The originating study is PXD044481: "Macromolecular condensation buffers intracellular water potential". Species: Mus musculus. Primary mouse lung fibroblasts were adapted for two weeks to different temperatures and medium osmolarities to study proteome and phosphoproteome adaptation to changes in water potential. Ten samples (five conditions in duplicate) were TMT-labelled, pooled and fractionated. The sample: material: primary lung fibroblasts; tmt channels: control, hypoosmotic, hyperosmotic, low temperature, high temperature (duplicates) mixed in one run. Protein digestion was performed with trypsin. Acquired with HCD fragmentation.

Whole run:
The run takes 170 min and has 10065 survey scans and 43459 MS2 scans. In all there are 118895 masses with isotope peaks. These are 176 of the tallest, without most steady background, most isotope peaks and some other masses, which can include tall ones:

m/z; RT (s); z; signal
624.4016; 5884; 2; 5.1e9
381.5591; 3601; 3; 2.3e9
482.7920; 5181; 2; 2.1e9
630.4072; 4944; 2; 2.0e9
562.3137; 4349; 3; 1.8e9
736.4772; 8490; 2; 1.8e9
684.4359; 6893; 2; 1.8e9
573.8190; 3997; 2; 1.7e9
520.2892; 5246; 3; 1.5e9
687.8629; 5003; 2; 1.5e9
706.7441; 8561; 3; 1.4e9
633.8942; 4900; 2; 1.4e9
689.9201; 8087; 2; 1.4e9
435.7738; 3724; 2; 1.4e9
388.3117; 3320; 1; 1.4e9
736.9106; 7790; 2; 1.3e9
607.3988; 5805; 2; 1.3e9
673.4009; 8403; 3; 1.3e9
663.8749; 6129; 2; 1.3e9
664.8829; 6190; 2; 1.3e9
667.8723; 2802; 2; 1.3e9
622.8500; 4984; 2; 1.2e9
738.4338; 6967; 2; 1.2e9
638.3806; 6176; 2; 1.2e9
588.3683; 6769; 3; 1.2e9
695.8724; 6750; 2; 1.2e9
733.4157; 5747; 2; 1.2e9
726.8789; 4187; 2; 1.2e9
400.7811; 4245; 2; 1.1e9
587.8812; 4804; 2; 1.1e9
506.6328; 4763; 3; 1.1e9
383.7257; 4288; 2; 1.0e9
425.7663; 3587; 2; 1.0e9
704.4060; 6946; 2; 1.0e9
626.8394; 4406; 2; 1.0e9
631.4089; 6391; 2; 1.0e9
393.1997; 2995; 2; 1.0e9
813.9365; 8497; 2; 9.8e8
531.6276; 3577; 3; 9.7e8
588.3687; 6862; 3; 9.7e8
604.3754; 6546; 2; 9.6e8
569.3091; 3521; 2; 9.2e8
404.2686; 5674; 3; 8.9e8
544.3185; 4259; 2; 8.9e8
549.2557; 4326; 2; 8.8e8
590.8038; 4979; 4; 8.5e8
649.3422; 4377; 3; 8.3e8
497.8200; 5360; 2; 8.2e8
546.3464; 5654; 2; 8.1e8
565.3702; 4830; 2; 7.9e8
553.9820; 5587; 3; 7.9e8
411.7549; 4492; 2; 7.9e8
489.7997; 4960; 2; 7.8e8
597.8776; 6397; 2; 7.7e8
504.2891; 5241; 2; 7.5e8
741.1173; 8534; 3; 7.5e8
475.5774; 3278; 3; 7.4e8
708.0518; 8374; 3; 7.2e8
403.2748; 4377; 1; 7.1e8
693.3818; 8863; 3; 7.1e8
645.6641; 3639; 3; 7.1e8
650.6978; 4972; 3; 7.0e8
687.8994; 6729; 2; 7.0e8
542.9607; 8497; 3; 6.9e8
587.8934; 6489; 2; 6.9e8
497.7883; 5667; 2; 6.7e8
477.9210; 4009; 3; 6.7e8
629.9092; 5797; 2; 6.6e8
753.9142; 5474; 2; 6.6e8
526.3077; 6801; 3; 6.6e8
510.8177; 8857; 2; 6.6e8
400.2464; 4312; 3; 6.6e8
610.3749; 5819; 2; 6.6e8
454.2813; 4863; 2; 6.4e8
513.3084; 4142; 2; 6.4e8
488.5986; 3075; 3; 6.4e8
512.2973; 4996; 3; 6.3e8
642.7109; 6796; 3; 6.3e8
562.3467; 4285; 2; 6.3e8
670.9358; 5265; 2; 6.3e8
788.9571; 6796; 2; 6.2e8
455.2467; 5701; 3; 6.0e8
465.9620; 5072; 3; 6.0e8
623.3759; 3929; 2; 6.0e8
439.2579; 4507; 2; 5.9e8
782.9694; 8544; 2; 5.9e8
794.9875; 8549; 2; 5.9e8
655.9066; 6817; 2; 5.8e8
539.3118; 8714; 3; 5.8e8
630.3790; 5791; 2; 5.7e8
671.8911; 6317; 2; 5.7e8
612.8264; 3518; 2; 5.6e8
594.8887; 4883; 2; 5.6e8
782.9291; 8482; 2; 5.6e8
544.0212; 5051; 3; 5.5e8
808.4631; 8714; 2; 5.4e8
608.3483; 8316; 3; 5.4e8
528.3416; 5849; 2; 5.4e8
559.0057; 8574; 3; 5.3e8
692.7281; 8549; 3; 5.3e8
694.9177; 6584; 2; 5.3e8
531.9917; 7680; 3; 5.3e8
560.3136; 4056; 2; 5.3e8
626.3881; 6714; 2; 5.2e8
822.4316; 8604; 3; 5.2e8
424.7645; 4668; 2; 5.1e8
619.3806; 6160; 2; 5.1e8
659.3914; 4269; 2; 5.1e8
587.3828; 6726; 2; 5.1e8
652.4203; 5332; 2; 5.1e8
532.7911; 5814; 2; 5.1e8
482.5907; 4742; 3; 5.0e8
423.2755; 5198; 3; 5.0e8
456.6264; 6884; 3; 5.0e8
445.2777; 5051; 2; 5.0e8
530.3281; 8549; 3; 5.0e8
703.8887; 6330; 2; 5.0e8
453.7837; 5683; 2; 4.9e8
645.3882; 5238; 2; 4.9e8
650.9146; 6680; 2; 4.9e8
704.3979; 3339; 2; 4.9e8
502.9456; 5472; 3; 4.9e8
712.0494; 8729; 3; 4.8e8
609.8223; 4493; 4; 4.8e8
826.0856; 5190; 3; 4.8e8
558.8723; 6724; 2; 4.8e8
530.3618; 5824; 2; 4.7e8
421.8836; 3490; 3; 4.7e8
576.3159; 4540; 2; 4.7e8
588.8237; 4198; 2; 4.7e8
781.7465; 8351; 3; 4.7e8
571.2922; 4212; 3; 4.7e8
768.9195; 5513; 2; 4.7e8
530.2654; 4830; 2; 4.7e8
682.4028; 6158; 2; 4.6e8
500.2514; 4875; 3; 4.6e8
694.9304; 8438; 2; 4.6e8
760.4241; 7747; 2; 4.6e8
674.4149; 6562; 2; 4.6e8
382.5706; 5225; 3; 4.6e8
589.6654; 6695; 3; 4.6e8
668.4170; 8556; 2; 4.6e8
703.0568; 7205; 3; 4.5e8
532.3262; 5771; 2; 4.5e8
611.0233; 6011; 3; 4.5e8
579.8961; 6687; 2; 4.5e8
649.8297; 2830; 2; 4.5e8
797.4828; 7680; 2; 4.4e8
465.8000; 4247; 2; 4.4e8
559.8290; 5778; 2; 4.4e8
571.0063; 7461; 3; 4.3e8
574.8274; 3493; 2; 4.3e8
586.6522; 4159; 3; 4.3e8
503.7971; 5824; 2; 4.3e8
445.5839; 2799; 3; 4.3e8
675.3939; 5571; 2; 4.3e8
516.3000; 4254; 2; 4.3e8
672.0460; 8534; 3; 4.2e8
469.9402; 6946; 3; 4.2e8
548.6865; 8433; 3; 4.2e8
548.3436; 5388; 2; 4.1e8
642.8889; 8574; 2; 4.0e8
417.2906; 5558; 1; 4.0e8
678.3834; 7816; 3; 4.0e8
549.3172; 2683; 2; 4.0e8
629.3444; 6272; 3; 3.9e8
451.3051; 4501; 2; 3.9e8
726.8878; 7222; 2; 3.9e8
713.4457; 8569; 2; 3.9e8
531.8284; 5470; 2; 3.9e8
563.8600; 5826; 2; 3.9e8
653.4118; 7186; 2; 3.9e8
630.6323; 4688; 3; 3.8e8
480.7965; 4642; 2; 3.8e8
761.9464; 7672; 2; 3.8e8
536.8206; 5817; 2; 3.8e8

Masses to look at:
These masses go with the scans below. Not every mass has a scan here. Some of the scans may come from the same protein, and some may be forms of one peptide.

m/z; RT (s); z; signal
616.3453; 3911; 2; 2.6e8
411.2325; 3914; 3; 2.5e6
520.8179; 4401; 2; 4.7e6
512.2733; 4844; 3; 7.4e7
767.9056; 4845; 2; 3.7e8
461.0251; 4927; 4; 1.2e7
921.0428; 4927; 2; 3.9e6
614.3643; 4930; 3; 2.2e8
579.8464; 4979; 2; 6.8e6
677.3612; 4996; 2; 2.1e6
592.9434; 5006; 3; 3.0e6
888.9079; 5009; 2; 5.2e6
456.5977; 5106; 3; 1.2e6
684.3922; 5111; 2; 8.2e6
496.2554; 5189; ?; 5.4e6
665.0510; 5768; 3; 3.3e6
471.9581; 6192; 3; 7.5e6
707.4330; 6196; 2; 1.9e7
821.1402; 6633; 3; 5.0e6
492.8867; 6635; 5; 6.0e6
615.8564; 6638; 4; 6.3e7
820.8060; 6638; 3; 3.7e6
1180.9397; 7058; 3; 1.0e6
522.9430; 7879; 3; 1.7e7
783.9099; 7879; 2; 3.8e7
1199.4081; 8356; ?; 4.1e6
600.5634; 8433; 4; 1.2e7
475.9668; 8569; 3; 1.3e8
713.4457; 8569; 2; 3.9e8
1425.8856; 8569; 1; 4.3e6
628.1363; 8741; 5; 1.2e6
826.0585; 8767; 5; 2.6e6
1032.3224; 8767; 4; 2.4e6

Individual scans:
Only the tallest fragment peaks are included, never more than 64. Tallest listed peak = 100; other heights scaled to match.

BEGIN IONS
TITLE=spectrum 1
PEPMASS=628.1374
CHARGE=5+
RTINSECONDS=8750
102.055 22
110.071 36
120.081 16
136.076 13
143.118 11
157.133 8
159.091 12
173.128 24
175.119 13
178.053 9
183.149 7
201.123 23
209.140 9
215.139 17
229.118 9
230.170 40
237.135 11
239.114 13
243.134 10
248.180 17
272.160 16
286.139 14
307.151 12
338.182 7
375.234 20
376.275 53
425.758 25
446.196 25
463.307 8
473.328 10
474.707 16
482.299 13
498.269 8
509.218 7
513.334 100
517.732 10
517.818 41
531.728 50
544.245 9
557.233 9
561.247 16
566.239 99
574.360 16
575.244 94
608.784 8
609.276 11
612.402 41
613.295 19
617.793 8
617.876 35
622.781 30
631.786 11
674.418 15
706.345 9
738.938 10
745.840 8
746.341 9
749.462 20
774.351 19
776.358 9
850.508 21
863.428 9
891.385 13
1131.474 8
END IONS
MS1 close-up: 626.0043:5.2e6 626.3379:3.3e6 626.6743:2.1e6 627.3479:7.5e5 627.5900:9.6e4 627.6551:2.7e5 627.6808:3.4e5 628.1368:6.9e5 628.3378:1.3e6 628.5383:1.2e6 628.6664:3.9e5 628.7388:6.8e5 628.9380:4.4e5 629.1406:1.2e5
Fragment assignments: y1 +K[TMT6plex] at 376.275, y2 +H at 513.334, y3 +V at 612.402, y4 +H at 749.462, y4²⁺ at 375.234, y5 +T at 850.508, y5²⁺ at 425.758, y6²⁺ +I at 482.299, y7²⁺ +A at 517.818, y8²⁺ +I at 574.360, y9²⁺ +S at 617.876, y10²⁺ +L at 674.418, y11²⁺ +E at 738.938, b2 +[TMT6plex]-MH at 498.269, b3 +D at 613.295, b3²⁺ at 307.151, b4 +Y at 776.358, b5 +D at 891.385, b5²⁺ at 446.196, b6²⁺ +G at 474.707, b7²⁺ +N at 531.728, b8²⁺ +S at 575.244, b9²⁺ +L at 631.786, b11²⁺ +LD at 745.840, b12²⁺ +G at 774.351, b8-H2O at 1131.474, b8-H2O²⁺ at 566.239, b9-H2O²⁺ at 622.781, int. SL-CO at 173.128, int. SL at 201.123, int. HV-CO at 209.140, int. IT at 215.139, int. LD at 229.118, int. HV at 237.135, int. TH at 239.114, int. LE at 243.134, int. SIA at 272.160, int. LDG at 286.139, int. THV at 338.182, immonium E at 102.055, immonium H at 110.071, immonium Y at 136.076, intact tag at 230.170, b11²⁺ iso1 at 746.341
Call: [TMT6plex]-MHDYDGNSLLDGLELSIAITHVHK[TMT6plex] (99%)
Protein: Multiple coagulation factor deficiency protein 2 homolog (Mcfd2, Q8K5B2)

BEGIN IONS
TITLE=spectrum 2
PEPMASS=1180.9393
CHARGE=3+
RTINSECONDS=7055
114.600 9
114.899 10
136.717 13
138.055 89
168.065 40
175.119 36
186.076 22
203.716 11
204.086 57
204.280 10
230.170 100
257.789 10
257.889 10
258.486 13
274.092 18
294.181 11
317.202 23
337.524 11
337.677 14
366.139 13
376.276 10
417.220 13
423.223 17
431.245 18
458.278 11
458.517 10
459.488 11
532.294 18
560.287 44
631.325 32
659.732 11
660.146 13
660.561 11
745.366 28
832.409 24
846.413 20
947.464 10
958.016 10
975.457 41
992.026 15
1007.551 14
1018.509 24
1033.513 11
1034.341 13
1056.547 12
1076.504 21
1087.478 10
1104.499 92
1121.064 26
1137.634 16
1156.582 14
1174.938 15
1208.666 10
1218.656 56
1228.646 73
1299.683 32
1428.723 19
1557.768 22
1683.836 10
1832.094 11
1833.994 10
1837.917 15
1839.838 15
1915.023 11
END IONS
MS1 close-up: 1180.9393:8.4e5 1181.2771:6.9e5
Fragment assignments: y1 +R at 175.119, y4 +GGQ at 417.220, y8 at 832.409, y10 +SV at 1018.509, y12 +PI at 1228.646, y13 +A at 1299.683, y14 +E at 1428.723, y15 +E at 1557.768, y16 +K[TMT6plex] at 1915.023, y16²⁺ at 958.016, y17²⁺ +V at 1007.551, y21²⁺ at 1218.656, b1 +[TMT6plex]-S at 317.202, b2 +N at 431.245, b3 +E at 560.287, b4 +A at 631.325, b5 +N at 745.366, b6 +T at 846.413, b7 +E at 975.457, b8 +E at 1104.499, b14²⁺ at 992.026, b15²⁺ +E at 1056.547, b16²⁺ +E at 1121.064, b17²⁺ +A at 1156.582, b8-NH3 at 1087.478, a3 at 532.294, a7 at 947.464, a8 at 1076.504, parent-NH3³⁺ at 1174.938, int. PPV at 294.181, int. EPPV at 423.223, intact tag at 230.170
Call: [TMT6plex]-SNEANTEEPPVEVK[TMT6plex]EEAPISVGMLNGGQR at M+1 (99%)
Protein: Triacylglycerol hydrolase DDHD2 (Ddhd2, Q80Y98)

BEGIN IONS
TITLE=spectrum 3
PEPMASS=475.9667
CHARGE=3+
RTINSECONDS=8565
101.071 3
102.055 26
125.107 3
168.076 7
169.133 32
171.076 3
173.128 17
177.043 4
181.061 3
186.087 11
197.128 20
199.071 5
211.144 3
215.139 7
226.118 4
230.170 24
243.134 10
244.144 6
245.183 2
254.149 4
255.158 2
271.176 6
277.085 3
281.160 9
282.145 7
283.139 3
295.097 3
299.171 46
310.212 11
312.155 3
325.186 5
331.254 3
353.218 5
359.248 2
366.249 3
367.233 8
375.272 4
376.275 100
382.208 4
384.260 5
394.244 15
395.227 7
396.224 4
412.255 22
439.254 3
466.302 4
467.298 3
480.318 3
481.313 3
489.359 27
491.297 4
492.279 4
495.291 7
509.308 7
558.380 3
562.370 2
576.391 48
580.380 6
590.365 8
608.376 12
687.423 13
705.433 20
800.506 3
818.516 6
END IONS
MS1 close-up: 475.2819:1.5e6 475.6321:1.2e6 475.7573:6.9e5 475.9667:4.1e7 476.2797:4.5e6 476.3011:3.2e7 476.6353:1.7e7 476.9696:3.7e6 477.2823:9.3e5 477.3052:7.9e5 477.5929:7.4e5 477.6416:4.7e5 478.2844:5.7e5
Fragment assignments: y1 +K[TMT6plex] at 376.275, y2 +L at 489.359, y2²⁺ at 245.183, y3 +S at 576.391, y4 +E at 705.433, y4²⁺ at 353.218, y5 +L at 818.516, b2 +QG at 186.087, b3 +L at 299.171, b4 +L at 412.255, b5 +P at 509.308, b6 +V at 608.376, y1-NH3 at 359.248, y3-H2O at 558.380, y4-H2O at 687.423, y5-H2O at 800.506, b2-H2O at 168.076, b3-H2O at 281.160, b3-NH3 at 282.145, b4-H2O at 394.244, b4-NH3 at 395.227, b5-H2O at 491.297, b5-NH3 at 492.279, b6-H2O at 590.365, a1 at 101.071, a3 at 271.176, a4 at 384.260, a5 at 481.313, a6 at 580.380, int. PV-CO at 169.133, int. PV at 197.128, int. LP at 211.144, int. LE-CO at 215.139, int. LE at 243.134, int. LPV at 310.212, int. PVLE at 439.254, immonium E at 102.055, intact tag at 230.170
Call: QGLLPVLESLK[TMT6plex] (99%)
Protein: Apolipoprotein A-I (APOA1, P15497, Bos taurus), a common contaminant

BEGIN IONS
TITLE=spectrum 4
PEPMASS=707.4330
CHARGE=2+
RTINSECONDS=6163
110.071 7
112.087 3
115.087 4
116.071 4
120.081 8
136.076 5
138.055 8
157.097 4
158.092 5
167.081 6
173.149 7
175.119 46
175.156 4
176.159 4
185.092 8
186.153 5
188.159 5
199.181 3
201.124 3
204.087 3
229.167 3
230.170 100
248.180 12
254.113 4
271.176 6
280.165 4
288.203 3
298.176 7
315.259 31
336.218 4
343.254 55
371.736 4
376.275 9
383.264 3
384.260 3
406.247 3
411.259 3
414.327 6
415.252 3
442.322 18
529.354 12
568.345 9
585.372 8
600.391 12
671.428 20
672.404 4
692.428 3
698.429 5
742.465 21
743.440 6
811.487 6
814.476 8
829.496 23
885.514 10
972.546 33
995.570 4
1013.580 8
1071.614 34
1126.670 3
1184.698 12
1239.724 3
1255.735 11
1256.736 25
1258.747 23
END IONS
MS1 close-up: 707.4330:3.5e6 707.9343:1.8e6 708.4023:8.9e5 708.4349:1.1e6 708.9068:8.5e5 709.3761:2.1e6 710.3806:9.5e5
Fragment assignments: y1 +R at 175.119, y2 +I at 288.203, y5 +PSL at 585.372, y6 +S at 672.404, y7 +A at 743.440, y8 +A at 814.476, y9 +A at 885.514, y10 +S at 972.546, y11 +V at 1071.614, b1 +[TMT6plex]-L at 343.254, b2 +V at 442.322, b3 +S at 529.354, b4 +A at 600.391, b5 +A at 671.428, b6 +A at 742.465, b7 +S at 829.496, b9 +PS at 1013.580, b10 +L at 1126.670, y1-NH3 at 158.092, y2-NH3 at 271.176, y3-NH3 at 384.260, y5-NH3 at 568.345, b7-H2O at 811.487, b9-H2O at 995.570, a1 at 315.259, a2 at 414.327, parent-H2O²⁺ at 698.429, int. SP-CO at 157.097, int. SP-H2O at 167.081, int. SP at 185.092, int. SL at 201.124, int. PSL-H2O at 280.165, int. PSL at 298.176, int. PSLI at 411.259, immonium R-NH3 at 112.087, intact tag at 230.170
Call: [TMT6plex]-LVSAAASPSLIR (99%)
Protein: Lamina-associated polypeptide 2, isoforms alpha/zeta (Tmpo, Q61033)

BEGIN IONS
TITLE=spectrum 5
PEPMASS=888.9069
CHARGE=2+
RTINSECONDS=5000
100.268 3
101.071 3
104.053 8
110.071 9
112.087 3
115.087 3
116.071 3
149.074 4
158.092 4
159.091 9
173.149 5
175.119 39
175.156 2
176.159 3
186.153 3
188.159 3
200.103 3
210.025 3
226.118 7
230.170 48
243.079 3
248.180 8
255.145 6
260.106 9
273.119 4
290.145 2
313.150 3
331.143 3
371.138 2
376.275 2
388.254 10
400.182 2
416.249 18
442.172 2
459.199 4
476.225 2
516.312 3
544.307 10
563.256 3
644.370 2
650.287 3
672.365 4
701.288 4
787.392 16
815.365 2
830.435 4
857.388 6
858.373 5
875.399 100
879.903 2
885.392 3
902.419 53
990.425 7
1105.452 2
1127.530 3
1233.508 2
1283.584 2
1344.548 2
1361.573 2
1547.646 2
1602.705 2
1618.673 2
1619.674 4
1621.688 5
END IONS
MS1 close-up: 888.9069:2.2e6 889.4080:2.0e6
Fragment assignments: y1 +R at 175.119, y2 +D at 290.145, y3 +W at 476.225, y4 +S at 563.256, y5 +S at 650.287, y7 +PQ at 875.399, y8 +D at 990.425, y9 +D at 1105.452, y10 +Q at 1233.508, y11 +Q at 1361.573, b1 +[TMT6plex]-W at 416.249, b2 +Q at 544.307, b3 +Q at 672.365, b4 +D at 787.392, b5 +D at 902.419, b7 +PQ at 1127.530, b11 at 1602.705, y1-NH3 at 158.092, y2-NH3 at 273.119, y3-NH3 at 459.199, y7-H2O at 857.388, y7-NH3 at 858.373, y11-NH3 at 1344.548, b5-NH3 at 885.392, b9-H2O at 1283.584, a1 at 388.254, a2 at 516.312, a3 at 644.370, parent-H2O²⁺ at 879.903, int. PQ at 226.118, int. PQS at 313.150, int. PQSS at 400.182, int. PQSSWD at 701.288, immonium Q at 101.071, immonium R-NH3 at 112.087, immonium W at 159.091, intact tag at 230.170
Call: [TMT6plex]-WQQDDPQSSWDR (99%)
Protein: Apolipoprotein A-I (APOA1, P15497, Bos taurus), a common contaminant

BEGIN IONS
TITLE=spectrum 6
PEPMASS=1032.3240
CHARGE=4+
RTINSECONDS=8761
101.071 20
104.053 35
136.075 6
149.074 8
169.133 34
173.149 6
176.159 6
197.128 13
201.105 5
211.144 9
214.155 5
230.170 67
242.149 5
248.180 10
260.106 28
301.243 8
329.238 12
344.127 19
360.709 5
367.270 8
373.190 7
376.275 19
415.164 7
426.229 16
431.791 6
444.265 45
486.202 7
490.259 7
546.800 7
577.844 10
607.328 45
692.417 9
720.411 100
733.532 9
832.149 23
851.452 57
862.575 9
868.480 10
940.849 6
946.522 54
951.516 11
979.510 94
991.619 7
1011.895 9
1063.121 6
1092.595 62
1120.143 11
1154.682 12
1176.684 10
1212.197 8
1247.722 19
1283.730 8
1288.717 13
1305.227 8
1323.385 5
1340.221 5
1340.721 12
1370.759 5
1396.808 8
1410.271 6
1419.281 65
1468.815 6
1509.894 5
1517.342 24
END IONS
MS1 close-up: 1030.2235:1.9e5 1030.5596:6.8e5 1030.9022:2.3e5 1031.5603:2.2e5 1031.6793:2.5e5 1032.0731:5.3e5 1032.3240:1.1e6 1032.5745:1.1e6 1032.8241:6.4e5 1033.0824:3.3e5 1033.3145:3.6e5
Fragment assignments: y1 +K[TMT6plex] at 376.275, y2 +K[TMT6plex] at 733.532, y2²⁺ at 367.270, y3 +E at 862.575, y3²⁺ at 431.791, y4 +E at 991.619, y5 +Y at 1154.682, y5²⁺ at 577.844, y6 +E at 1283.730, y7 +L at 1396.808, y8 +L at 1509.894, y11²⁺ +K[TMT6plex]EE at 1063.121, y12²⁺ +N at 1120.143, y13²⁺ +L at 1176.684, y14²⁺ +A at 1212.197, y15²⁺ +A at 1247.722, y15³⁺ at 832.149, y16²⁺ +D at 1305.227, y17²⁺ +M at 1370.759, y18²⁺ +P at 1419.281, y18³⁺ at 946.522, y19²⁺ +V at 1468.815, y20²⁺ +P at 1517.342, y20³⁺ at 1011.895, b1 +[TMT6plex]-V at 329.238, b2 +D at 444.265, b3 +Y at 607.328, b4 +I at 720.411, b5 +M at 851.452, b6 +Q at 979.510, b7 +L at 1092.595, b9 +PV at 1288.717, y18-H2O²⁺ at 1410.271, a1 at 301.243, a4 at 692.417, a6 at 951.516, int. PV-CO at 169.133, int. PV at 197.128, int. LP at 211.144, int. QL-CO at 214.155, int. QL at 242.149, int. MQ at 260.106, int. PMD at 344.127, int. IMQ at 373.190, int. PMDA at 415.164, int. PMDAA at 486.202, immonium Q at 101.071, immonium M at 104.053, immonium Y at 136.075, intact tag at 230.170
Call: [TMT6plex]-VDYIMQLPVPMDAALNK[TMT6plex]EELLEYEEK[TMT6plex]K[TMT6plex] at M+1 (99%)
Protein: Ubiquitin carboxyl-terminal hydrolase 5 (Usp5, P56399)

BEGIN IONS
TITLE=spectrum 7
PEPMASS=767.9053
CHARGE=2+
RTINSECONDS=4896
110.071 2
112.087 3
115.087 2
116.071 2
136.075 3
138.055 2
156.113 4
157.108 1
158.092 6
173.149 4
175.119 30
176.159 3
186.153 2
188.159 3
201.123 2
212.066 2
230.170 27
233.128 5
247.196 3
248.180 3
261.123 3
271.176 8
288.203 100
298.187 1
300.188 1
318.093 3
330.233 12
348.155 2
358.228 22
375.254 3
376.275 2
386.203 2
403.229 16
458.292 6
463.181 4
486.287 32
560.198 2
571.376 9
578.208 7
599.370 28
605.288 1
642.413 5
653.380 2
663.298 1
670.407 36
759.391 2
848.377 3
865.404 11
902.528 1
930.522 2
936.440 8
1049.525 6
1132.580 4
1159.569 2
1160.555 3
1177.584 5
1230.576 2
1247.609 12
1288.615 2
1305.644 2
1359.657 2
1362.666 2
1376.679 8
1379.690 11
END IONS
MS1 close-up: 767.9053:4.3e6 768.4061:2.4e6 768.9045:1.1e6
Fragment assignments: y1 +R at 175.119, y2 +L at 288.203, y3 +D at 403.229, y5 +SD at 605.288, y7 +PY at 865.404, y8 +A at 936.440, y9 +L at 1049.525, y10 +Q at 1177.584, b1 +[TMT6plex]-Q at 358.228, b2 +Q at 486.287, b3 +L at 599.370, b4 +A at 670.407, b6 +PY at 930.522, b8 +SD at 1132.580, b9 +D at 1247.609, y1-H2O at 157.108, y1-NH3 at 158.092, y2-NH3 at 271.176, y3-NH3 at 386.203, y7-NH3 at 848.377, y10-H2O at 1159.569, y10-NH3 at 1160.555, b4-NH3 at 653.380, b9-NH3 at 1230.576, a1 at 330.233, a2 at 458.292, a3 at 571.376, a4 at 642.413, a6 at 902.528, parent-NH3²⁺ at 759.391, int. PY-CO at 233.128, int. PY at 261.123, int. SDD at 318.093, int. PYS at 348.155, int. PYSD at 463.181, int. PYSDD at 578.208, immonium R-NH3 at 112.087, immonium Y at 136.075, intact tag at 230.170
Call: [TMT6plex]-QQLAPYSDDLR (99%)
Protein: Apolipoprotein A-I (APOA1, P15497, Bos taurus), a common contaminant

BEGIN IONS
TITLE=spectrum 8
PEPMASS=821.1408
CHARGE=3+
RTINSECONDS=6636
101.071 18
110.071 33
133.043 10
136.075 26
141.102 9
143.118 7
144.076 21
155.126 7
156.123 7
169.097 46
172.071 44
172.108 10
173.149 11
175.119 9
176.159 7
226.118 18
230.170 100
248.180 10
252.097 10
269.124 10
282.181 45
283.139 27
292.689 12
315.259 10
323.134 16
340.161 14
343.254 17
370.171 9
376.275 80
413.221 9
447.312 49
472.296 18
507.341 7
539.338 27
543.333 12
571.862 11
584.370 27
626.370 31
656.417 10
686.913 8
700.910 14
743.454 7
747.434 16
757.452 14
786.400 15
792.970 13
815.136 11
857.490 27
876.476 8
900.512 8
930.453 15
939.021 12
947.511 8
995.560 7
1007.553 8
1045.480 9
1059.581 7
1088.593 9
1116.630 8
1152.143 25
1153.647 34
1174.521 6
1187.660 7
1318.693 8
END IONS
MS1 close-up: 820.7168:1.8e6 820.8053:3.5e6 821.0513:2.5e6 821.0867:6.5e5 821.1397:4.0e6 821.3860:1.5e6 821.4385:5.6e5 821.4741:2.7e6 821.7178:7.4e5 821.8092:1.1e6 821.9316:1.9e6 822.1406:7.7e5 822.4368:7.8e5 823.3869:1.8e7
Fragment assignments: y1 +K[TMT6plex] at 376.275, y2 +A at 447.312, y3 +H at 584.370, y3²⁺ at 292.689, y4 +Y at 747.434, y5 +E at 876.476, y6 +A at 947.511, y11 at 1318.693, y16²⁺ at 1059.581, b1 +[TMT6plex]-L at 343.254, b2 +E at 472.296, b3 +A at 543.333, b4 +L at 656.417, b5²⁺ +K[TMT6plex] at 507.341, b6²⁺ +E at 571.862, b10²⁺ at 700.910, b11²⁺ +L at 757.452, b12²⁺ +A at 792.970, b13²⁺ +E at 857.490, b14²⁺ +Y at 939.021, b15²⁺ +H at 1007.553, a1 at 315.259, parent-NH3³⁺ at 815.136, int. GGG at 172.071, immonium H at 110.071, immonium Y at 136.075, intact tag at 230.170
Call: [TMT6plex]-LEALK[TMT6plex]EGGGSLAEYHAK[TMT6plex] at M+1 (99%)
Protein: Apolipoprotein A-I (APOA1, P15497, Bos taurus), a common contaminant

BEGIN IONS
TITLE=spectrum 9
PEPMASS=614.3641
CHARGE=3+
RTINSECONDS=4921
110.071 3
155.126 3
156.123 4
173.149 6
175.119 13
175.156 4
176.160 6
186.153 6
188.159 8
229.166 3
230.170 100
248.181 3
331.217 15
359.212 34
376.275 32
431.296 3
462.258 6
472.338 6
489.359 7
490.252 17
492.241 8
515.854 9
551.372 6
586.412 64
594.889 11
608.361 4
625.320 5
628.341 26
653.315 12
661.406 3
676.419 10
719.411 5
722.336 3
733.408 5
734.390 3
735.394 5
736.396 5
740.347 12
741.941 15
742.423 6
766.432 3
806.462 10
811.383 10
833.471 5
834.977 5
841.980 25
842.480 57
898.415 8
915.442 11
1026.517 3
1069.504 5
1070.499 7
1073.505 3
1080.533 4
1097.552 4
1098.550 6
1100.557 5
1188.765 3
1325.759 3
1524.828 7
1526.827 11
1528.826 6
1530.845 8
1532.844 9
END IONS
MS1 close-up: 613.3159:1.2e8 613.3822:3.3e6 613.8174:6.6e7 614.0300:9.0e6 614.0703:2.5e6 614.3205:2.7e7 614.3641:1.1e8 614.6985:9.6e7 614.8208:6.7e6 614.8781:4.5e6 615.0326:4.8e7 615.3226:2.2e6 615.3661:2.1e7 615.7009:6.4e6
Fragment assignments: y1 +K[TMT6plex] at 376.275, y2 +L at 489.359, y3 +P at 586.412, y4²⁺ +K[TMT6plex] at 472.338, y5²⁺ +S at 515.854, y6²⁺ +A at 551.372, y7 +S at 1188.765, y7²⁺ at 594.889, y8²⁺ +Y at 676.419, y9²⁺ +M at 741.941, b1 +[TMT6plex]-E at 359.212, b2 +M at 490.252, b3 +Y at 653.315, b4 +S at 740.347, b5 +A at 811.383, b6 +S at 898.415, b7²⁺ +K[TMT6plex] at 628.341, b9²⁺ +PL at 733.408, b4-H2O at 722.336, a1 at 331.217, a2 at 462.258, a3 at 625.320, parent-H2O³⁺ at 608.361, intact tag at 230.170
Call: [TMT6plex]-EMYSASK[TMT6plex]PLK[TMT6plex] (99%)
Protein: Adenosylhomocysteinase (Ahcy, P50247)

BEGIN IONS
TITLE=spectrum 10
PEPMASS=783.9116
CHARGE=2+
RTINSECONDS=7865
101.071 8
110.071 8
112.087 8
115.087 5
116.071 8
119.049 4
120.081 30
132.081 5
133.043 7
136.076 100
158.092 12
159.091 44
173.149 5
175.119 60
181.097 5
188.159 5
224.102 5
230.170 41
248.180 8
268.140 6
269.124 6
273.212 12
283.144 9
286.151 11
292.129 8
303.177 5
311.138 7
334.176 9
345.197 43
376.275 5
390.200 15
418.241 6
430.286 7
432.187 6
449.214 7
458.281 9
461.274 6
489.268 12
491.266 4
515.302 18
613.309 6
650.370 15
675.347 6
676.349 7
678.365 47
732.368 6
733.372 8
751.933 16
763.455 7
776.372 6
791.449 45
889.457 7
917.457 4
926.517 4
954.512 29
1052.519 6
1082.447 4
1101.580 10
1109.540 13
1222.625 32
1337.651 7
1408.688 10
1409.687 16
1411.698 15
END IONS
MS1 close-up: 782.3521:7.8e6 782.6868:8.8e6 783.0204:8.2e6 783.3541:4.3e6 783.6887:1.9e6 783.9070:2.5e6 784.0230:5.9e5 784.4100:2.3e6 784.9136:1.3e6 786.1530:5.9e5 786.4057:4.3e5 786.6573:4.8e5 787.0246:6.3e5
Fragment assignments: y1 +R at 175.119, y2 +Q at 303.177, y4 +FY at 613.309, y5 +Y at 776.372, y6 +I at 889.457, y7 +Y at 1052.519, y8 +G at 1109.540, y9 +L at 1222.625, b1 +[TMT6plex]-D at 345.197, b2 +L at 458.281, b3 +G at 515.302, b4 +Y at 678.365, b5 +I at 791.449, b6 +Y at 954.512, b7 +F at 1101.580, y1-NH3 at 158.092, y2-NH3 at 286.151, y3-NH3 at 449.214, a2 at 430.286, a4 at 650.370, a5 at 763.455, a6 at 926.517, int. YF-CO at 283.144, int. YQ at 292.129, int. YF at 311.138, int. LGY at 334.176, immonium Q at 101.071, immonium R-NH3 at 112.087, immonium F at 120.081, immonium Y at 136.076, intact tag at 230.170
Call: [TMT6plex]-DLGYIYFYQR (99%)
Protein: Ubiquitin carboxyl-terminal hydrolase 5 (Usp5, P56399)

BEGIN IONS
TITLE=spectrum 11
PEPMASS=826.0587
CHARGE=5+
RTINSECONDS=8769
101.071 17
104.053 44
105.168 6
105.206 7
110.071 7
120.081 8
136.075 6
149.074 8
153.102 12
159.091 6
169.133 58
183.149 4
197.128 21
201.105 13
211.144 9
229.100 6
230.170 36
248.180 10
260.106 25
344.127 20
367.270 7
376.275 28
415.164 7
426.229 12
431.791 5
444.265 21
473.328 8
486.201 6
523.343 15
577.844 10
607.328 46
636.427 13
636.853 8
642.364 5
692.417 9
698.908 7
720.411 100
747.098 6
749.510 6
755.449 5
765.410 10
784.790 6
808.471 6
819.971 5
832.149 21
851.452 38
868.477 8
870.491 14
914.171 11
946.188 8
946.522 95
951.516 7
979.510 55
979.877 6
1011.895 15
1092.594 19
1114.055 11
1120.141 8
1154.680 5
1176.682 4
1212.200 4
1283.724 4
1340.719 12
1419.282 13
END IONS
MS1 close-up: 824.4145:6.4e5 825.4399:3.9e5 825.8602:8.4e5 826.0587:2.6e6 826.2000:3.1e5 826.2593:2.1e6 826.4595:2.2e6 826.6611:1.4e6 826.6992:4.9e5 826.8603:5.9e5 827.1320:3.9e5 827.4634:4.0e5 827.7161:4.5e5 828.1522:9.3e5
Fragment assignments: y1 +K[TMT6plex] at 376.275, y2²⁺ +K[TMT6plex] at 367.270, y3²⁺ +E at 431.791, y5 +YE at 1154.680, y5²⁺ at 577.844, y6 +E at 1283.724, y6²⁺ at 642.364, y7²⁺ +L at 698.908, y8²⁺ +L at 755.449, y9²⁺ +E at 819.971, y12²⁺ +NK[TMT6plex]E at 1120.141, y12³⁺ at 747.098, y13²⁺ +L at 1176.682, y13³⁺ at 784.790, y14²⁺ +A at 1212.200, y14³⁺ at 808.471, y15³⁺ +A at 832.149, y16³⁺ +D at 870.491, y17³⁺ +M at 914.171, y18²⁺ +P at 1419.282, y18³⁺ at 946.522, y20³⁺ +PV at 1011.895, b2 +[TMT6plex]-VD at 444.265, b3 +Y at 607.328, b4 +I at 720.411, b5 +M at 851.452, b6 +Q at 979.510, b7 +L at 1092.594, a4 at 692.417, a6 at 951.516, int. PV-CO at 169.133, int. LP-CO at 183.149, int. PV at 197.128, int. PM-CO at 201.105, int. LP at 211.144, int. PM at 229.100, int. MQ at 260.106, int. PMD at 344.127, int. PMDA at 415.164, int. PMDAA at 486.201, immonium Q at 101.071, immonium M at 104.053, immonium Y at 136.075, intact tag at 230.170
Call: [TMT6plex]-VDYIMQLPVPMDAALNK[TMT6plex]EELLEYEEK[TMT6plex]K[TMT6plex] at M+1 (99%)
Protein: Ubiquitin carboxyl-terminal hydrolase 5 (Usp5, P56399)

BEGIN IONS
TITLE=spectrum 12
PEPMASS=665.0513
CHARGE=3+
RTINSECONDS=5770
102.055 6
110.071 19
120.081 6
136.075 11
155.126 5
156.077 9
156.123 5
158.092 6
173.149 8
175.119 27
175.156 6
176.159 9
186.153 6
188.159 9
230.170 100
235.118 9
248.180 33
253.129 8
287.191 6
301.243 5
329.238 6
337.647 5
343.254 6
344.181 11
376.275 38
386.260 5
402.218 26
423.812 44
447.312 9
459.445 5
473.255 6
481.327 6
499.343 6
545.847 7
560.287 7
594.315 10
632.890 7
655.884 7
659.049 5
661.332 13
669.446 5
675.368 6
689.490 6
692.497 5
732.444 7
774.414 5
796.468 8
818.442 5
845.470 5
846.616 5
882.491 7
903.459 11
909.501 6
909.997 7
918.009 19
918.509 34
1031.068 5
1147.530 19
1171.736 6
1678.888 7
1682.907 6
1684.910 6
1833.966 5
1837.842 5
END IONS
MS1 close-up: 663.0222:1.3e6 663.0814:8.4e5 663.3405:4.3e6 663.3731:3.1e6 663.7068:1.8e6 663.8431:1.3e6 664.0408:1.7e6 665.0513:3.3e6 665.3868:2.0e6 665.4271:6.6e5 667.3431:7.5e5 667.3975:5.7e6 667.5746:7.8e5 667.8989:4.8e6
Fragment assignments: y1 +K[TMT6plex] at 376.275, y3 +LK[TMT6plex] at 846.616, y3²⁺ at 423.812, y4²⁺ +D at 481.327, y5²⁺ +E at 545.847, y10²⁺ at 796.468, b1 +[TMT6plex]-G at 287.191, b2 +D at 402.218, b3 +A at 473.255, b4 +S at 560.287, b5 +T at 661.332, b6 +L at 774.414, b7 +E at 903.459, b9 +ED at 1147.530, y11-NH3²⁺ at 845.470, parent-H2O³⁺ at 659.049, int. TLE at 344.181, immonium E at 102.055, intact tag at 230.170
Call: [TMT6plex]-GDASTLEEDLK[TMT6plex]K[TMT6plex] (99%)
Protein: Triacylglycerol hydrolase DDHD2 (Ddhd2, Q80Y98)

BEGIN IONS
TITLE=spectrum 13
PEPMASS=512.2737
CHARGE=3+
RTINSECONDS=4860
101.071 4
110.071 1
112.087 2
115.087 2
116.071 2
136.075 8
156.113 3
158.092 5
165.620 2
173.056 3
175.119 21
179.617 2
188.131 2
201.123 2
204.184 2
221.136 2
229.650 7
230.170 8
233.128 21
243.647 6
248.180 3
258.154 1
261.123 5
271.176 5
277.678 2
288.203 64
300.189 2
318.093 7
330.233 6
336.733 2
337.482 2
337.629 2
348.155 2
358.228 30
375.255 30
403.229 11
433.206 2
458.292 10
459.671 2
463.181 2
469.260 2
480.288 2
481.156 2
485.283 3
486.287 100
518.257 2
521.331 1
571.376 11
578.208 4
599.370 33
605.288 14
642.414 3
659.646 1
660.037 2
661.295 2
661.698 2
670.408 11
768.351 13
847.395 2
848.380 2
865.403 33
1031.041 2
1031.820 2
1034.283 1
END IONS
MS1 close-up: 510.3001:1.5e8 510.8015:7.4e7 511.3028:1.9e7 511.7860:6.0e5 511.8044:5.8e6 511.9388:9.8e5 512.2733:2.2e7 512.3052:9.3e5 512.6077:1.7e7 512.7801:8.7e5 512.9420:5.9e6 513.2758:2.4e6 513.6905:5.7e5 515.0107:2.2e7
The same neutral mass as scan 7, in a different charge state. Recurring here: that scan's b2, b3, b4, y1, y2, y3, y5 and y7.
Fragment assignments: y1 +R at 175.119, y2 +L at 288.203, y3 +D at 403.229, y4 +D at 518.257, y5 +S at 605.288, y6 +Y at 768.351, y7 +P at 865.403, y7²⁺ at 433.206, b1 +[TMT6plex]-Q at 358.228, b2 +Q at 486.287, b3 +L at 599.370, b4 +A at 670.408, y1-NH3 at 158.092, y2-NH3 at 271.176, y7-H2O at 847.395, y7-NH3 at 848.380, b2-NH3 at 469.260, a1 at 330.233, a2 at 458.292, a3 at 571.376, a4 at 642.414, int. PY-CO at 233.128, int. PY at 261.123, int. SDD at 318.093, int. PYS at 348.155, int. PYSD at 463.181, int. YSDD at 481.156, int. PYSDD at 578.208, immonium Q at 101.071, immonium R-NH3 at 112.087, immonium Y at 136.075, intact tag at 230.170
Call: [TMT6plex]-QQLAPYSDDLR (99%)
Protein: Apolipoprotein A-I (APOA1, P15497, Bos taurus), a common contaminant

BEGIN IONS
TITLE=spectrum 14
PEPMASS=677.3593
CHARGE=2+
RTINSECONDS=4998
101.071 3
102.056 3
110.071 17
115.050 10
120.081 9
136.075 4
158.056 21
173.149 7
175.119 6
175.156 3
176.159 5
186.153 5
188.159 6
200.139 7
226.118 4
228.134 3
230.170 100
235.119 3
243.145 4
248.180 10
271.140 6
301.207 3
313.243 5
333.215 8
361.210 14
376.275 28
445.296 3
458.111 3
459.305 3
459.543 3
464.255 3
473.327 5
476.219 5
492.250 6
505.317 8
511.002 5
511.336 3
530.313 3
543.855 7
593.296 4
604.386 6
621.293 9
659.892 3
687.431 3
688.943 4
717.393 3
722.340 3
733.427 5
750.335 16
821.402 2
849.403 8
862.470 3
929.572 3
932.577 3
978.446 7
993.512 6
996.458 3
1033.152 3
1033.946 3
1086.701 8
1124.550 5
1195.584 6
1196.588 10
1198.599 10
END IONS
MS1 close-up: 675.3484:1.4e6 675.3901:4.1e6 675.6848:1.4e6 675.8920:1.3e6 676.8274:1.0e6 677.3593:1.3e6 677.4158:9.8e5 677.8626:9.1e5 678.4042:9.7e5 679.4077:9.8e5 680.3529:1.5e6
Fragment assignments: y1 +K[TMT6plex] at 376.275, y2 +E at 505.317, y3 +V at 604.386, y4 +E at 733.427, y5 +E at 862.470, y6 +M at 993.512, b1 +[TMT6plex]-M at 361.210, b2 +M at 492.250, b3 +E at 621.293, b4 +E at 750.335, b5 +V at 849.403, b6 +E at 978.446, a1 at 333.215, a2 at 464.255, a3 at 593.296, a4 at 722.340, immonium E at 102.056, intact tag at 230.170
Call: [TMT6plex]-MMEEVEK[TMT6plex] (99%)
Protein: DnaJ homolog subfamily C member 2 (Dnajc2, P54103)

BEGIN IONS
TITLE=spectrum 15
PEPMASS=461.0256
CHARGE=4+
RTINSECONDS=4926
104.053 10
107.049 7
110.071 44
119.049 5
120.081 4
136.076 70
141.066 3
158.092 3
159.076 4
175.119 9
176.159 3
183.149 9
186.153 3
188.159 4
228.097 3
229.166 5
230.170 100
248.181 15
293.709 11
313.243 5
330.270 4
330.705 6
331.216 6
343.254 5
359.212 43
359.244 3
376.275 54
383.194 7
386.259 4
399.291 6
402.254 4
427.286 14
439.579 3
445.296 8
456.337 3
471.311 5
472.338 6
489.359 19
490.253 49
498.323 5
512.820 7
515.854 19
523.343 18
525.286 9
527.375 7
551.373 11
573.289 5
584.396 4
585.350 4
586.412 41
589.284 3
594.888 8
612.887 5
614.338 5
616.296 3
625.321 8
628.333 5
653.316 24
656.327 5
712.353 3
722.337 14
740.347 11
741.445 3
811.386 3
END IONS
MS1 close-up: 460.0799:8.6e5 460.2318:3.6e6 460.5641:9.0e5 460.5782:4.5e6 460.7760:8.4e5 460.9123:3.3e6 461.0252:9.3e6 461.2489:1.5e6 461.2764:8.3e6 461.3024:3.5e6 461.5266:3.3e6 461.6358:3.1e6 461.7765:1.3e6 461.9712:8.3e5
Same neutral mass as scan 9, in a different charge state and at about the same time. Shared peaks include that scan's b5, y1, y2, y3, y4²⁺, y5²⁺, y6²⁺ and y7²⁺.
Fragment assignments: y1 +K[TMT6plex] at 376.275, y2 +L at 489.359, y3 +P at 586.412, y3²⁺ at 293.709, y4²⁺ +K[TMT6plex] at 472.338, y5²⁺ +S at 515.854, y6²⁺ +A at 551.373, y7²⁺ +S at 594.888, b1 +[TMT6plex]-E at 359.212, b2 +M at 490.253, b3 +Y at 653.316, b4 +S at 740.347, b5 +A at 811.386, b4-H2O at 722.337, a1 at 331.216, a3 at 625.321, a4 at 712.353, int. SA-H2O at 141.066, int. SA at 159.076, int. SK[TMT6plex]-H2O at 427.286, int. SK[TMT6plex] at 445.296, immonium M at 104.053, immonium Y at 136.076, intact tag at 230.170
Call: [TMT6plex]-EMYSASK[TMT6plex]PLK[TMT6plex] (99%)
Protein: Adenosylhomocysteinase (Ahcy, P50247)

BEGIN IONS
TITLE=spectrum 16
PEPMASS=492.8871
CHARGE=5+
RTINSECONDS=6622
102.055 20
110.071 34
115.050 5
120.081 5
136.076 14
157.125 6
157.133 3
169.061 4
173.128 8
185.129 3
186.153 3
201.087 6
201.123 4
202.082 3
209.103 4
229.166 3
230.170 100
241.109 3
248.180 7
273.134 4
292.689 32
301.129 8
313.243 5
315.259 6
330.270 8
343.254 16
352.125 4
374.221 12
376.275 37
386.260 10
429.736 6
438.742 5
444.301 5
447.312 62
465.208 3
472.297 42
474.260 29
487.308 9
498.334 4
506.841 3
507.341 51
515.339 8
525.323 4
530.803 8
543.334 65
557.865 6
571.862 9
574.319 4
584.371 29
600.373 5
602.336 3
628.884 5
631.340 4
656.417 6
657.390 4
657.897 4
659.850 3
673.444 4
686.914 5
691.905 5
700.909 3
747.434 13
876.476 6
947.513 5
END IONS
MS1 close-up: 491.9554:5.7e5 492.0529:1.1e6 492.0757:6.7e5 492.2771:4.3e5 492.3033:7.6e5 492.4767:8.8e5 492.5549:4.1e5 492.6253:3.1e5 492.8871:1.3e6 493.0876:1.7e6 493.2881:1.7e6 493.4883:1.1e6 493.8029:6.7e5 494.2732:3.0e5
Fragment assignments: y1 +K[TMT6plex] at 376.275, y2 +A at 447.312, y3 +H at 584.371, y3²⁺ at 292.689, y4 +Y at 747.434, y4²⁺ at 374.221, y5 +E at 876.476, y5²⁺ at 438.742, y6 +A at 947.513, y6²⁺ at 474.260, y7²⁺ +L at 530.803, y8²⁺ +S at 574.319, y10²⁺ +GG at 631.340, y11²⁺ +G at 659.850, y13³⁺ +K[TMT6plex]E at 602.336, b1 +[TMT6plex]-L at 343.254, b2 +E at 472.297, b3 +A at 543.334, b4 +L at 656.417, b5²⁺ +K[TMT6plex] at 507.341, b6²⁺ +E at 571.862, b7²⁺ +G at 600.373, b8²⁺ +G at 628.884, b9²⁺ +G at 657.390, b10²⁺ +S at 700.909, y5-H2O²⁺ at 429.736, b3-H2O at 525.323, b5-H2O²⁺ at 498.334, b10-H2O²⁺ at 691.905, a1 at 315.259, a2 at 444.301, a3 at 515.339, int. GG at 115.050, int. AL-CO at 157.133, int. SL-CO at 173.128, int. AL at 185.129, int. EA at 201.087, int. SL at 201.123, int. GGS at 202.082, int. HA at 209.103, int. YH-CO at 273.134, int. YH at 301.129, int. K[TMT6plex]E at 487.308, immonium E at 102.055, immonium H at 110.071, immonium Y at 136.076, intact tag at 230.170, b9²⁺ iso1 at 657.897
Call: [TMT6plex]-LEALK[TMT6plex]EGGGSLAEYHAK[TMT6plex] (99%)
Protein: Apolipoprotein A-I (APOA1, P15497, Bos taurus), a common contaminant

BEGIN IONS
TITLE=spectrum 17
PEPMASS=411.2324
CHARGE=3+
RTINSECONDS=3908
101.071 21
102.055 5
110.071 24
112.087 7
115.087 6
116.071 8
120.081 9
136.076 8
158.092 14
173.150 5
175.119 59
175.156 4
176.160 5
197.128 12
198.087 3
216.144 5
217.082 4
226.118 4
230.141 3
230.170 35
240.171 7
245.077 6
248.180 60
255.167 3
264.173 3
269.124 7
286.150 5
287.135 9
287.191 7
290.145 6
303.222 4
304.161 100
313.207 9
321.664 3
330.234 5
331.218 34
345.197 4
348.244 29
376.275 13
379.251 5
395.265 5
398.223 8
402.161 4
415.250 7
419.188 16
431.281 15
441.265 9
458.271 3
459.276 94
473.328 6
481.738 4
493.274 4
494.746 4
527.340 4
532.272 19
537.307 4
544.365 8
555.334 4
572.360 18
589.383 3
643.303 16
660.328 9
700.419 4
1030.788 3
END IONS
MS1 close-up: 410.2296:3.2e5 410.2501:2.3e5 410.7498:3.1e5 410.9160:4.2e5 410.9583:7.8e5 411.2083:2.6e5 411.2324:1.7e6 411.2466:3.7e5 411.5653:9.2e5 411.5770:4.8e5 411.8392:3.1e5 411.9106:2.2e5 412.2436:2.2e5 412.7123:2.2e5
Fragment assignments: y1 +R at 175.119, y2 +E at 304.161, y3 +D at 419.188, y4 +L at 532.272, y5 +Q at 660.328, b1 +[TMT6plex]-T at 331.218, b2 +Q at 459.276, b3 +L at 572.360, b4 +Q at 700.419, y1-NH3 at 158.092, y2-H2O at 286.150, y2-NH3 at 287.135, y3-NH3 at 402.161, y5-NH3 at 643.303, y5-H2O²⁺ at 321.664, b2-H2O at 441.265, b3-NH3 at 555.334, a1 at 303.222, a2 at 431.281, a3 at 544.365, int. DE-CO at 217.082, int. DE at 245.077, immonium Q at 101.071, immonium E at 102.055, immonium R-NH3 at 112.087, intact tag at 230.170
Call: [TMT6plex]-TQLQLDER (99%)
Protein: Tricarboxylate transport protein, mitochondrial (Slc25a1, Q8JZU2)

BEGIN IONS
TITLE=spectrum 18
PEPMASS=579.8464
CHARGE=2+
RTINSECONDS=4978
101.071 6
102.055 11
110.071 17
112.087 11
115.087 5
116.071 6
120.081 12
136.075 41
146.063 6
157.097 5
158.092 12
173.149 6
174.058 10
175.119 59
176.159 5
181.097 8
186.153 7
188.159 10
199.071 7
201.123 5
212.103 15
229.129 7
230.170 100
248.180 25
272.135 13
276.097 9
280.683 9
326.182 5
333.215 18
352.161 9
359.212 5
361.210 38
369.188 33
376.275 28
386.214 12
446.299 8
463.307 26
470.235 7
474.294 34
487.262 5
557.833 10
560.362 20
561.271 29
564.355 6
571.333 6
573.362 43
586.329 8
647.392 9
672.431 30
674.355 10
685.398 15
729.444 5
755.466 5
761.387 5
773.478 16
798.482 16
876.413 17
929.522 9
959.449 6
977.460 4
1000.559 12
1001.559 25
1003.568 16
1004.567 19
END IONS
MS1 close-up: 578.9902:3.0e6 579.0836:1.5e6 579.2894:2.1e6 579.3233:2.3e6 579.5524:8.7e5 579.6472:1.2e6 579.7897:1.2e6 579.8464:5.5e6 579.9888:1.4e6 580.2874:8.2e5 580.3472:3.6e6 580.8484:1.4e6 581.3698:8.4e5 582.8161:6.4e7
Fragment assignments: y1 +R at 175.119, y3 +PN at 386.214, y4 +T at 487.262, y5 +V at 586.329, y6 +V at 685.398, y7 +I at 798.482, b1 +[TMT6plex]-M at 361.210, b2 +I at 474.294, b3 +V at 573.362, b4 +V at 672.431, b5 +T at 773.478, y1-NH3 at 158.092, y2-NH3 at 272.135, y3-NH3 at 369.188, y4-NH3 at 470.235, b5-H2O at 755.466, a1 at 333.215, a2 at 446.299, parent-NH3²⁺ at 571.333, immonium R-NH3 at 112.087, intact tag at 230.170
Call: [TMT6plex]-MIVVTPNR (99%)
Protein: GATOR2 complex protein MIOS (Mios, Q8VE19)
Probably mixed in: [TMT6plex]-ESDLSDTLSPSK[TMT6plex], 3+, precursor 579.65. Ions: y1 at 376.275, y2 at 463.307, y3 at 560.362, b3 at 561.271, y4 at 647.392, b4 at 674.355, b5 at 761.387, b6 at 876.413, b7 at 977.460

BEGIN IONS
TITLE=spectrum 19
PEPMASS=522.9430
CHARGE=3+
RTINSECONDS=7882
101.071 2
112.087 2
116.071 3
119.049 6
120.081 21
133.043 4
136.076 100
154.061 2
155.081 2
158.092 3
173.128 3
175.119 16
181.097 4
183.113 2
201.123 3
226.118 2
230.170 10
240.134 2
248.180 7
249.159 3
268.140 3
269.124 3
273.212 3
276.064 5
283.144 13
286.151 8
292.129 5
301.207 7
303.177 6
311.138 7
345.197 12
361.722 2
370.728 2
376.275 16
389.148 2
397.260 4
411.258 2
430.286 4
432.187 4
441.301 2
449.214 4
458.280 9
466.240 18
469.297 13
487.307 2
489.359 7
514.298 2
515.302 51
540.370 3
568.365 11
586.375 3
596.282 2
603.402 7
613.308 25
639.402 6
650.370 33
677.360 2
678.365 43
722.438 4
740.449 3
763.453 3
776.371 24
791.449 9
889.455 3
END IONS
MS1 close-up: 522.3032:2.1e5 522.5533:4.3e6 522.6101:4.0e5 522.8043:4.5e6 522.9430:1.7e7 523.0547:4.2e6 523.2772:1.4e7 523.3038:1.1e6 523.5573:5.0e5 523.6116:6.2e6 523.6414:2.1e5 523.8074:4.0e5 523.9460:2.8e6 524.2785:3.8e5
Same neutral mass as scan 10, in a different charge state and at about the same time. The peaks in common include scan 10's b3, b4, b5, y1, y2, y4, y5 and y6.
Fragment assignments: y1 +R at 175.119, y2 +Q at 303.177, y3 +Y at 466.240, y4 +F at 613.308, y5 +Y at 776.371, y6 +I at 889.455, b1 +[TMT6plex]-D at 345.197, b2 +L at 458.280, b3 +G at 515.302, b4 +Y at 678.365, b5 +I at 791.449, y1-NH3 at 158.092, y2-NH3 at 286.151, y3-NH3 at 449.214, y4-NH3 at 596.282, a2 at 430.286, a3 at 487.307, a4 at 650.370, a5 at 763.453, int. YF-CO at 283.144, int. YQ at 292.129, int. YF at 311.138, immonium Q at 101.071, immonium R-NH3 at 112.087, immonium F at 120.081, immonium Y at 136.076, intact tag at 230.170
Call: [TMT6plex]-DLGYIYFYQR (99%)
Protein: Ubiquitin carboxyl-terminal hydrolase 5 (Usp5, P56399)
Probably mixed in: [TMT6plex]-APAVATVGSIC[Carbamidomethyl]DLNLK[TMT6plex], 4+, precursor 522.55. Ions: y1 at 376.275, b3 at 469.297, y2 at 489.359, b4 at 568.365, y3 at 603.402, b5 at 639.402, b6 at 740.449

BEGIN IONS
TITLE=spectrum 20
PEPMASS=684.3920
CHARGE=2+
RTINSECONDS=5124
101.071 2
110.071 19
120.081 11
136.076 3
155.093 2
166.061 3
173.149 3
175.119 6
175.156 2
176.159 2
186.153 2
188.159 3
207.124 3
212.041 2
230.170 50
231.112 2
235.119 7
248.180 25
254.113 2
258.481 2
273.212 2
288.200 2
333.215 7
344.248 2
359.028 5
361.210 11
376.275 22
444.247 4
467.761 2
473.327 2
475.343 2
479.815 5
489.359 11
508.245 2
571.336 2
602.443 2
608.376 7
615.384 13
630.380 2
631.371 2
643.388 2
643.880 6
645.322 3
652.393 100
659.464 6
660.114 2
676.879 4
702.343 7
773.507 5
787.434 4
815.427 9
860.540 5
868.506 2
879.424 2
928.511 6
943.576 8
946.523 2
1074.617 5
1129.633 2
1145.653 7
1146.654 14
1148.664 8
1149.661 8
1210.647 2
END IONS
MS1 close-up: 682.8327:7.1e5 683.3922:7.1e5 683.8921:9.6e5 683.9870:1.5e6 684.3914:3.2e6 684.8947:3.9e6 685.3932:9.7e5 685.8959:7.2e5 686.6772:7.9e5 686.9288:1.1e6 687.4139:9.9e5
Fragment assignments: y1 +K[TMT6plex] at 376.275, y2 +L at 489.359, y3 +I at 602.443, y4 +G at 659.464, y5 +N at 773.507, y6 +S at 860.540, b1 +[TMT6plex]-M at 361.210, b2 +M[Oxidation] at 508.245, b6 at 879.424, y7-CH4SO at 943.576, b2-CH4SO at 444.247, b4-CH4SO at 645.322, b5-CH4SO at 702.343, b6-CH4SO at 815.427, b7-CH4SO at 928.511, a1 at 333.215, parent-CH4SO²⁺ at 652.393, intact tag at 230.170
Call: [TMT6plex]-MM[Oxidation]SNGILK[TMT6plex] (95%)
Protein: Adenosylhomocysteinase (Ahcy, P50247)

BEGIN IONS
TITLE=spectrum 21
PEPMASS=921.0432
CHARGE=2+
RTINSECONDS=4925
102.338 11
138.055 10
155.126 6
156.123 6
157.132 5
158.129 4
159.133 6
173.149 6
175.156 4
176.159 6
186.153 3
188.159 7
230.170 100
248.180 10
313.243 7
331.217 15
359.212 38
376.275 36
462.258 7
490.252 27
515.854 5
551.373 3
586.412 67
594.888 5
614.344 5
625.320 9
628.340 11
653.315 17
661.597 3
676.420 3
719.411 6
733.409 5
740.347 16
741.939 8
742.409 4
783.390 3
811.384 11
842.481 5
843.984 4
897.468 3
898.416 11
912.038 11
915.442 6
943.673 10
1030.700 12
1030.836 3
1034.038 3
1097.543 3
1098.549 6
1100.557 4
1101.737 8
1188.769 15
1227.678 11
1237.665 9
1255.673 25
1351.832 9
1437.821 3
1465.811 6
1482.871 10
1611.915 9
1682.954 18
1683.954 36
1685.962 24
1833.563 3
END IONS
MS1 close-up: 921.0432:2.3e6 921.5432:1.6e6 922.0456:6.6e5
The same neutral mass as scan 9, in a different charge state and at about the same time. Shared peaks include that scan's y1, y3, y5²⁺, y6²⁺, y7, y7²⁺, y8²⁺ and y9²⁺.
Fragment assignments: y1 +K[TMT6plex] at 376.275, y3 +PL at 586.412, y4 +K[TMT6plex] at 943.673, y5 +S at 1030.700, y5²⁺ at 515.854, y6 +A at 1101.737, y6²⁺ at 551.373, y7 +S at 1188.769, y7²⁺ at 594.888, y8 +Y at 1351.832, y8²⁺ at 676.420, y9 +M at 1482.871, y9²⁺ at 741.939, b1 +[TMT6plex]-E at 359.212, b2 +M at 490.252, b3 +Y at 653.315, b4 +S at 740.347, b5 +A at 811.384, b6 +S at 898.416, b7 +K[TMT6plex] at 1255.673, b7²⁺ at 628.340, b9 +PL at 1465.811, b9²⁺ at 733.409, b7-H2O at 1237.665, a1 at 331.217, a2 at 462.258, a3 at 625.320, a5 at 783.390, a7 at 1227.678, a9 at 1437.821, parent-H2O²⁺ at 912.038, intact tag at 230.170
Call: [TMT6plex]-EMYSASK[TMT6plex]PLK[TMT6plex] (99%)
Protein: Adenosylhomocysteinase (Ahcy, P50247)

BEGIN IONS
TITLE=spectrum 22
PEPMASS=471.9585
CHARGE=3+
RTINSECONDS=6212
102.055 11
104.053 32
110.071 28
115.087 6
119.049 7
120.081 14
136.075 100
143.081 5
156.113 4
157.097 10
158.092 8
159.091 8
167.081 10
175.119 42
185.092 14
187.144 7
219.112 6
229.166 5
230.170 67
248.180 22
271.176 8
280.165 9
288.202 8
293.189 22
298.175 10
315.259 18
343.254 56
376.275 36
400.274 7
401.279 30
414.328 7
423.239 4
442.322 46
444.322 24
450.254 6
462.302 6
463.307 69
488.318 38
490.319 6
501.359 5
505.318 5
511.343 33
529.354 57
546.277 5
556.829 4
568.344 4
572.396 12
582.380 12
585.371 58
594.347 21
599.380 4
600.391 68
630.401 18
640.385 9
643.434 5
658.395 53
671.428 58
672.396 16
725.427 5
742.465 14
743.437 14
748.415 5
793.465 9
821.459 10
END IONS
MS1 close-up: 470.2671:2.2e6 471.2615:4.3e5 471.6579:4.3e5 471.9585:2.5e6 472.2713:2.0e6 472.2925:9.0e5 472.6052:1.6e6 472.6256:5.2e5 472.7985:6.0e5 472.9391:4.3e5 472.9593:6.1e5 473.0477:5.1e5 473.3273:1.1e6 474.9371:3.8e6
The same neutral mass as scan 4, at another charge. Recurring here: scan 4's b4, b5, b6, y1, y2, y5, y6 and y7.
Fragment assignments: y1 +R at 175.119, y2 +I at 288.202, y4 +SL at 488.318, y5 +P at 585.371, y5²⁺ at 293.189, y6 +S at 672.396, y7 +A at 743.437, b1 +[TMT6plex]-L at 343.254, b2 +V at 442.322, b3 +S at 529.354, b4 +A at 600.391, b5 +A at 671.428, b6 +A at 742.465, y1-NH3 at 158.092, y2-NH3 at 271.176, y5-NH3 at 568.344, y7-H2O at 725.427, b3-H2O at 511.343, b4-H2O at 582.380, a1 at 315.259, a2 at 414.328, a3 at 501.359, a4 at 572.396, a5 at 643.434, int. AA-CO at 115.087, int. AA at 143.081, int. SP-CO at 157.097, int. SP-H2O at 167.081, int. SP at 185.092, int. PSL-H2O at 280.165, int. PSL at 298.175, intact tag at 230.170
Call: [TMT6plex]-LVSAAASPSLIR (99%)
Protein: Lamina-associated polypeptide 2, isoforms alpha/zeta (Tmpo, Q61033)

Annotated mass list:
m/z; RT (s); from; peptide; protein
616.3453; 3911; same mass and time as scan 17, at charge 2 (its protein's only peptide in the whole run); [TMT6plex]-TQLQLDER; Slc25a1 (rests on one peptide)
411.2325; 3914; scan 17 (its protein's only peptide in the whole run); [TMT6plex]-TQLQLDER; Slc25a1 (rests on one peptide)
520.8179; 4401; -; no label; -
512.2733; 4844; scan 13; [TMT6plex]-QQLAPYSDDLR; APOA1 of Bos taurus, a contaminant
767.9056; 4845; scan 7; [TMT6plex]-QQLAPYSDDLR; APOA1 of Bos taurus, a contaminant
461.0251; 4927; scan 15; [TMT6plex]-EMYSASK[TMT6plex]PLK[TMT6plex]; Ahcy
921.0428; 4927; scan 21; [TMT6plex]-EMYSASK[TMT6plex]PLK[TMT6plex]; Ahcy
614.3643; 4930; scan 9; [TMT6plex]-EMYSASK[TMT6plex]PLK[TMT6plex]; Ahcy
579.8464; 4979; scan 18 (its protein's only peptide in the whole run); [TMT6plex]-MIVVTPNR; Mios (rests on one peptide)
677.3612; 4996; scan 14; [TMT6plex]-MMEEVEK[TMT6plex]; Dnajc2
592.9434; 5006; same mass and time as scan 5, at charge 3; [TMT6plex]-WQQDDPQSSWDR; APOA1 of Bos taurus, a contaminant
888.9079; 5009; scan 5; [TMT6plex]-WQQDDPQSSWDR; APOA1 of Bos taurus, a contaminant
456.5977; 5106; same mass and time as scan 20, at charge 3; [TMT6plex]-MM[Oxidation]SNGILK[TMT6plex]; Ahcy
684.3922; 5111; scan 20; [TMT6plex]-MM[Oxidation]SNGILK[TMT6plex]; Ahcy
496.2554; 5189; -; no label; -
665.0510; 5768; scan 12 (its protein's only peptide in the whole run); [TMT6plex]-GDASTLEEDLK[TMT6plex]K[TMT6plex]; Ddhd2 (rests on one peptide)
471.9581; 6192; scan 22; [TMT6plex]-LVSAAASPSLIR; Tmpo
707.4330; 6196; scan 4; [TMT6plex]-LVSAAASPSLIR; Tmpo
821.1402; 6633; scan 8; [TMT6plex]-LEALK[TMT6plex]EGGGSLAEYHAK[TMT6plex] at M+1; APOA1 of Bos taurus, a contaminant
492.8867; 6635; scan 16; [TMT6plex]-LEALK[TMT6plex]EGGGSLAEYHAK[TMT6plex]; APOA1 of Bos taurus, a contaminant
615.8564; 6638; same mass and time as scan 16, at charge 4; [TMT6plex]-LEALK[TMT6plex]EGGGSLAEYHAK[TMT6plex]; APOA1 of Bos taurus, a contaminant
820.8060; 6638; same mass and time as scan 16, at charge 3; [TMT6plex]-LEALK[TMT6plex]EGGGSLAEYHAK[TMT6plex]; APOA1 of Bos taurus, a contaminant
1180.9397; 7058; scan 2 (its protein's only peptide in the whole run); [TMT6plex]-SNEANTEEPPVEVK[TMT6plex]EEAPISVGMLNGGQR at M+1; Ddhd2 (rests on one peptide)
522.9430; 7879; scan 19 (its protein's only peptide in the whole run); [TMT6plex]-DLGYIYFYQR; Usp5 (rests on one peptide)
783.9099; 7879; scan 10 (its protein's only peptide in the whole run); [TMT6plex]-DLGYIYFYQR; Usp5 (rests on one peptide)
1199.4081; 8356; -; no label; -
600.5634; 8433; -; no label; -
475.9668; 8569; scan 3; QGLLPVLESLK[TMT6plex]; APOA1 of Bos taurus, a contaminant
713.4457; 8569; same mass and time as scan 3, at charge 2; QGLLPVLESLK[TMT6plex]; APOA1 of Bos taurus, a contaminant
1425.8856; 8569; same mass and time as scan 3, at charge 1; QGLLPVLESLK[TMT6plex]; APOA1 of Bos taurus, a contaminant
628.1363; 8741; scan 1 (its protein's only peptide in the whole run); [TMT6plex]-MHDYDGNSLLDGLELSIAITHVHK[TMT6plex]; Mcfd2 (rests on one peptide)
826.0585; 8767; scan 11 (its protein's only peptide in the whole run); [TMT6plex]-VDYIMQLPVPMDAALNK[TMT6plex]EELLEYEEK[TMT6plex]K[TMT6plex] at M+1; Usp5 (rests on one peptide)
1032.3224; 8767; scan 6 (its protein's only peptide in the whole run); [TMT6plex]-VDYIMQLPVPMDAALNK[TMT6plex]EELLEYEEK[TMT6plex]K[TMT6plex] at M+1; Usp5 (rests on one peptide)

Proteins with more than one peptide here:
- Scans 2 and 12: 2 peptides of Triacylglycerol hydrolase DDHD2 (Ddhd2, Q80Y98). These scans cover residues 385-396 and 618-646 of its 699 residues.
- Scans 3, 5, 7, 8, 13 and 16: 4 peptides of Apolipoprotein A-I (APOA1, P15497, Bos taurus), a common contaminant. These scans cover residues 22-33, 184-194, 201-217 and 238-248 of its 265 residues.
- Scans 6, 10, 11 and 19: 2 peptides of Ubiquitin carboxyl-terminal hydrolase 5 (Usp5, P56399). These scans cover residues 483-509 and 846-855 of its 858 residues.
- Scans 9, 15, 20 and 21: 2 peptides of Adenosylhomocysteinase (Ahcy, P50247). These scans cover residues 37-46 and 167-174 of its 432 residues.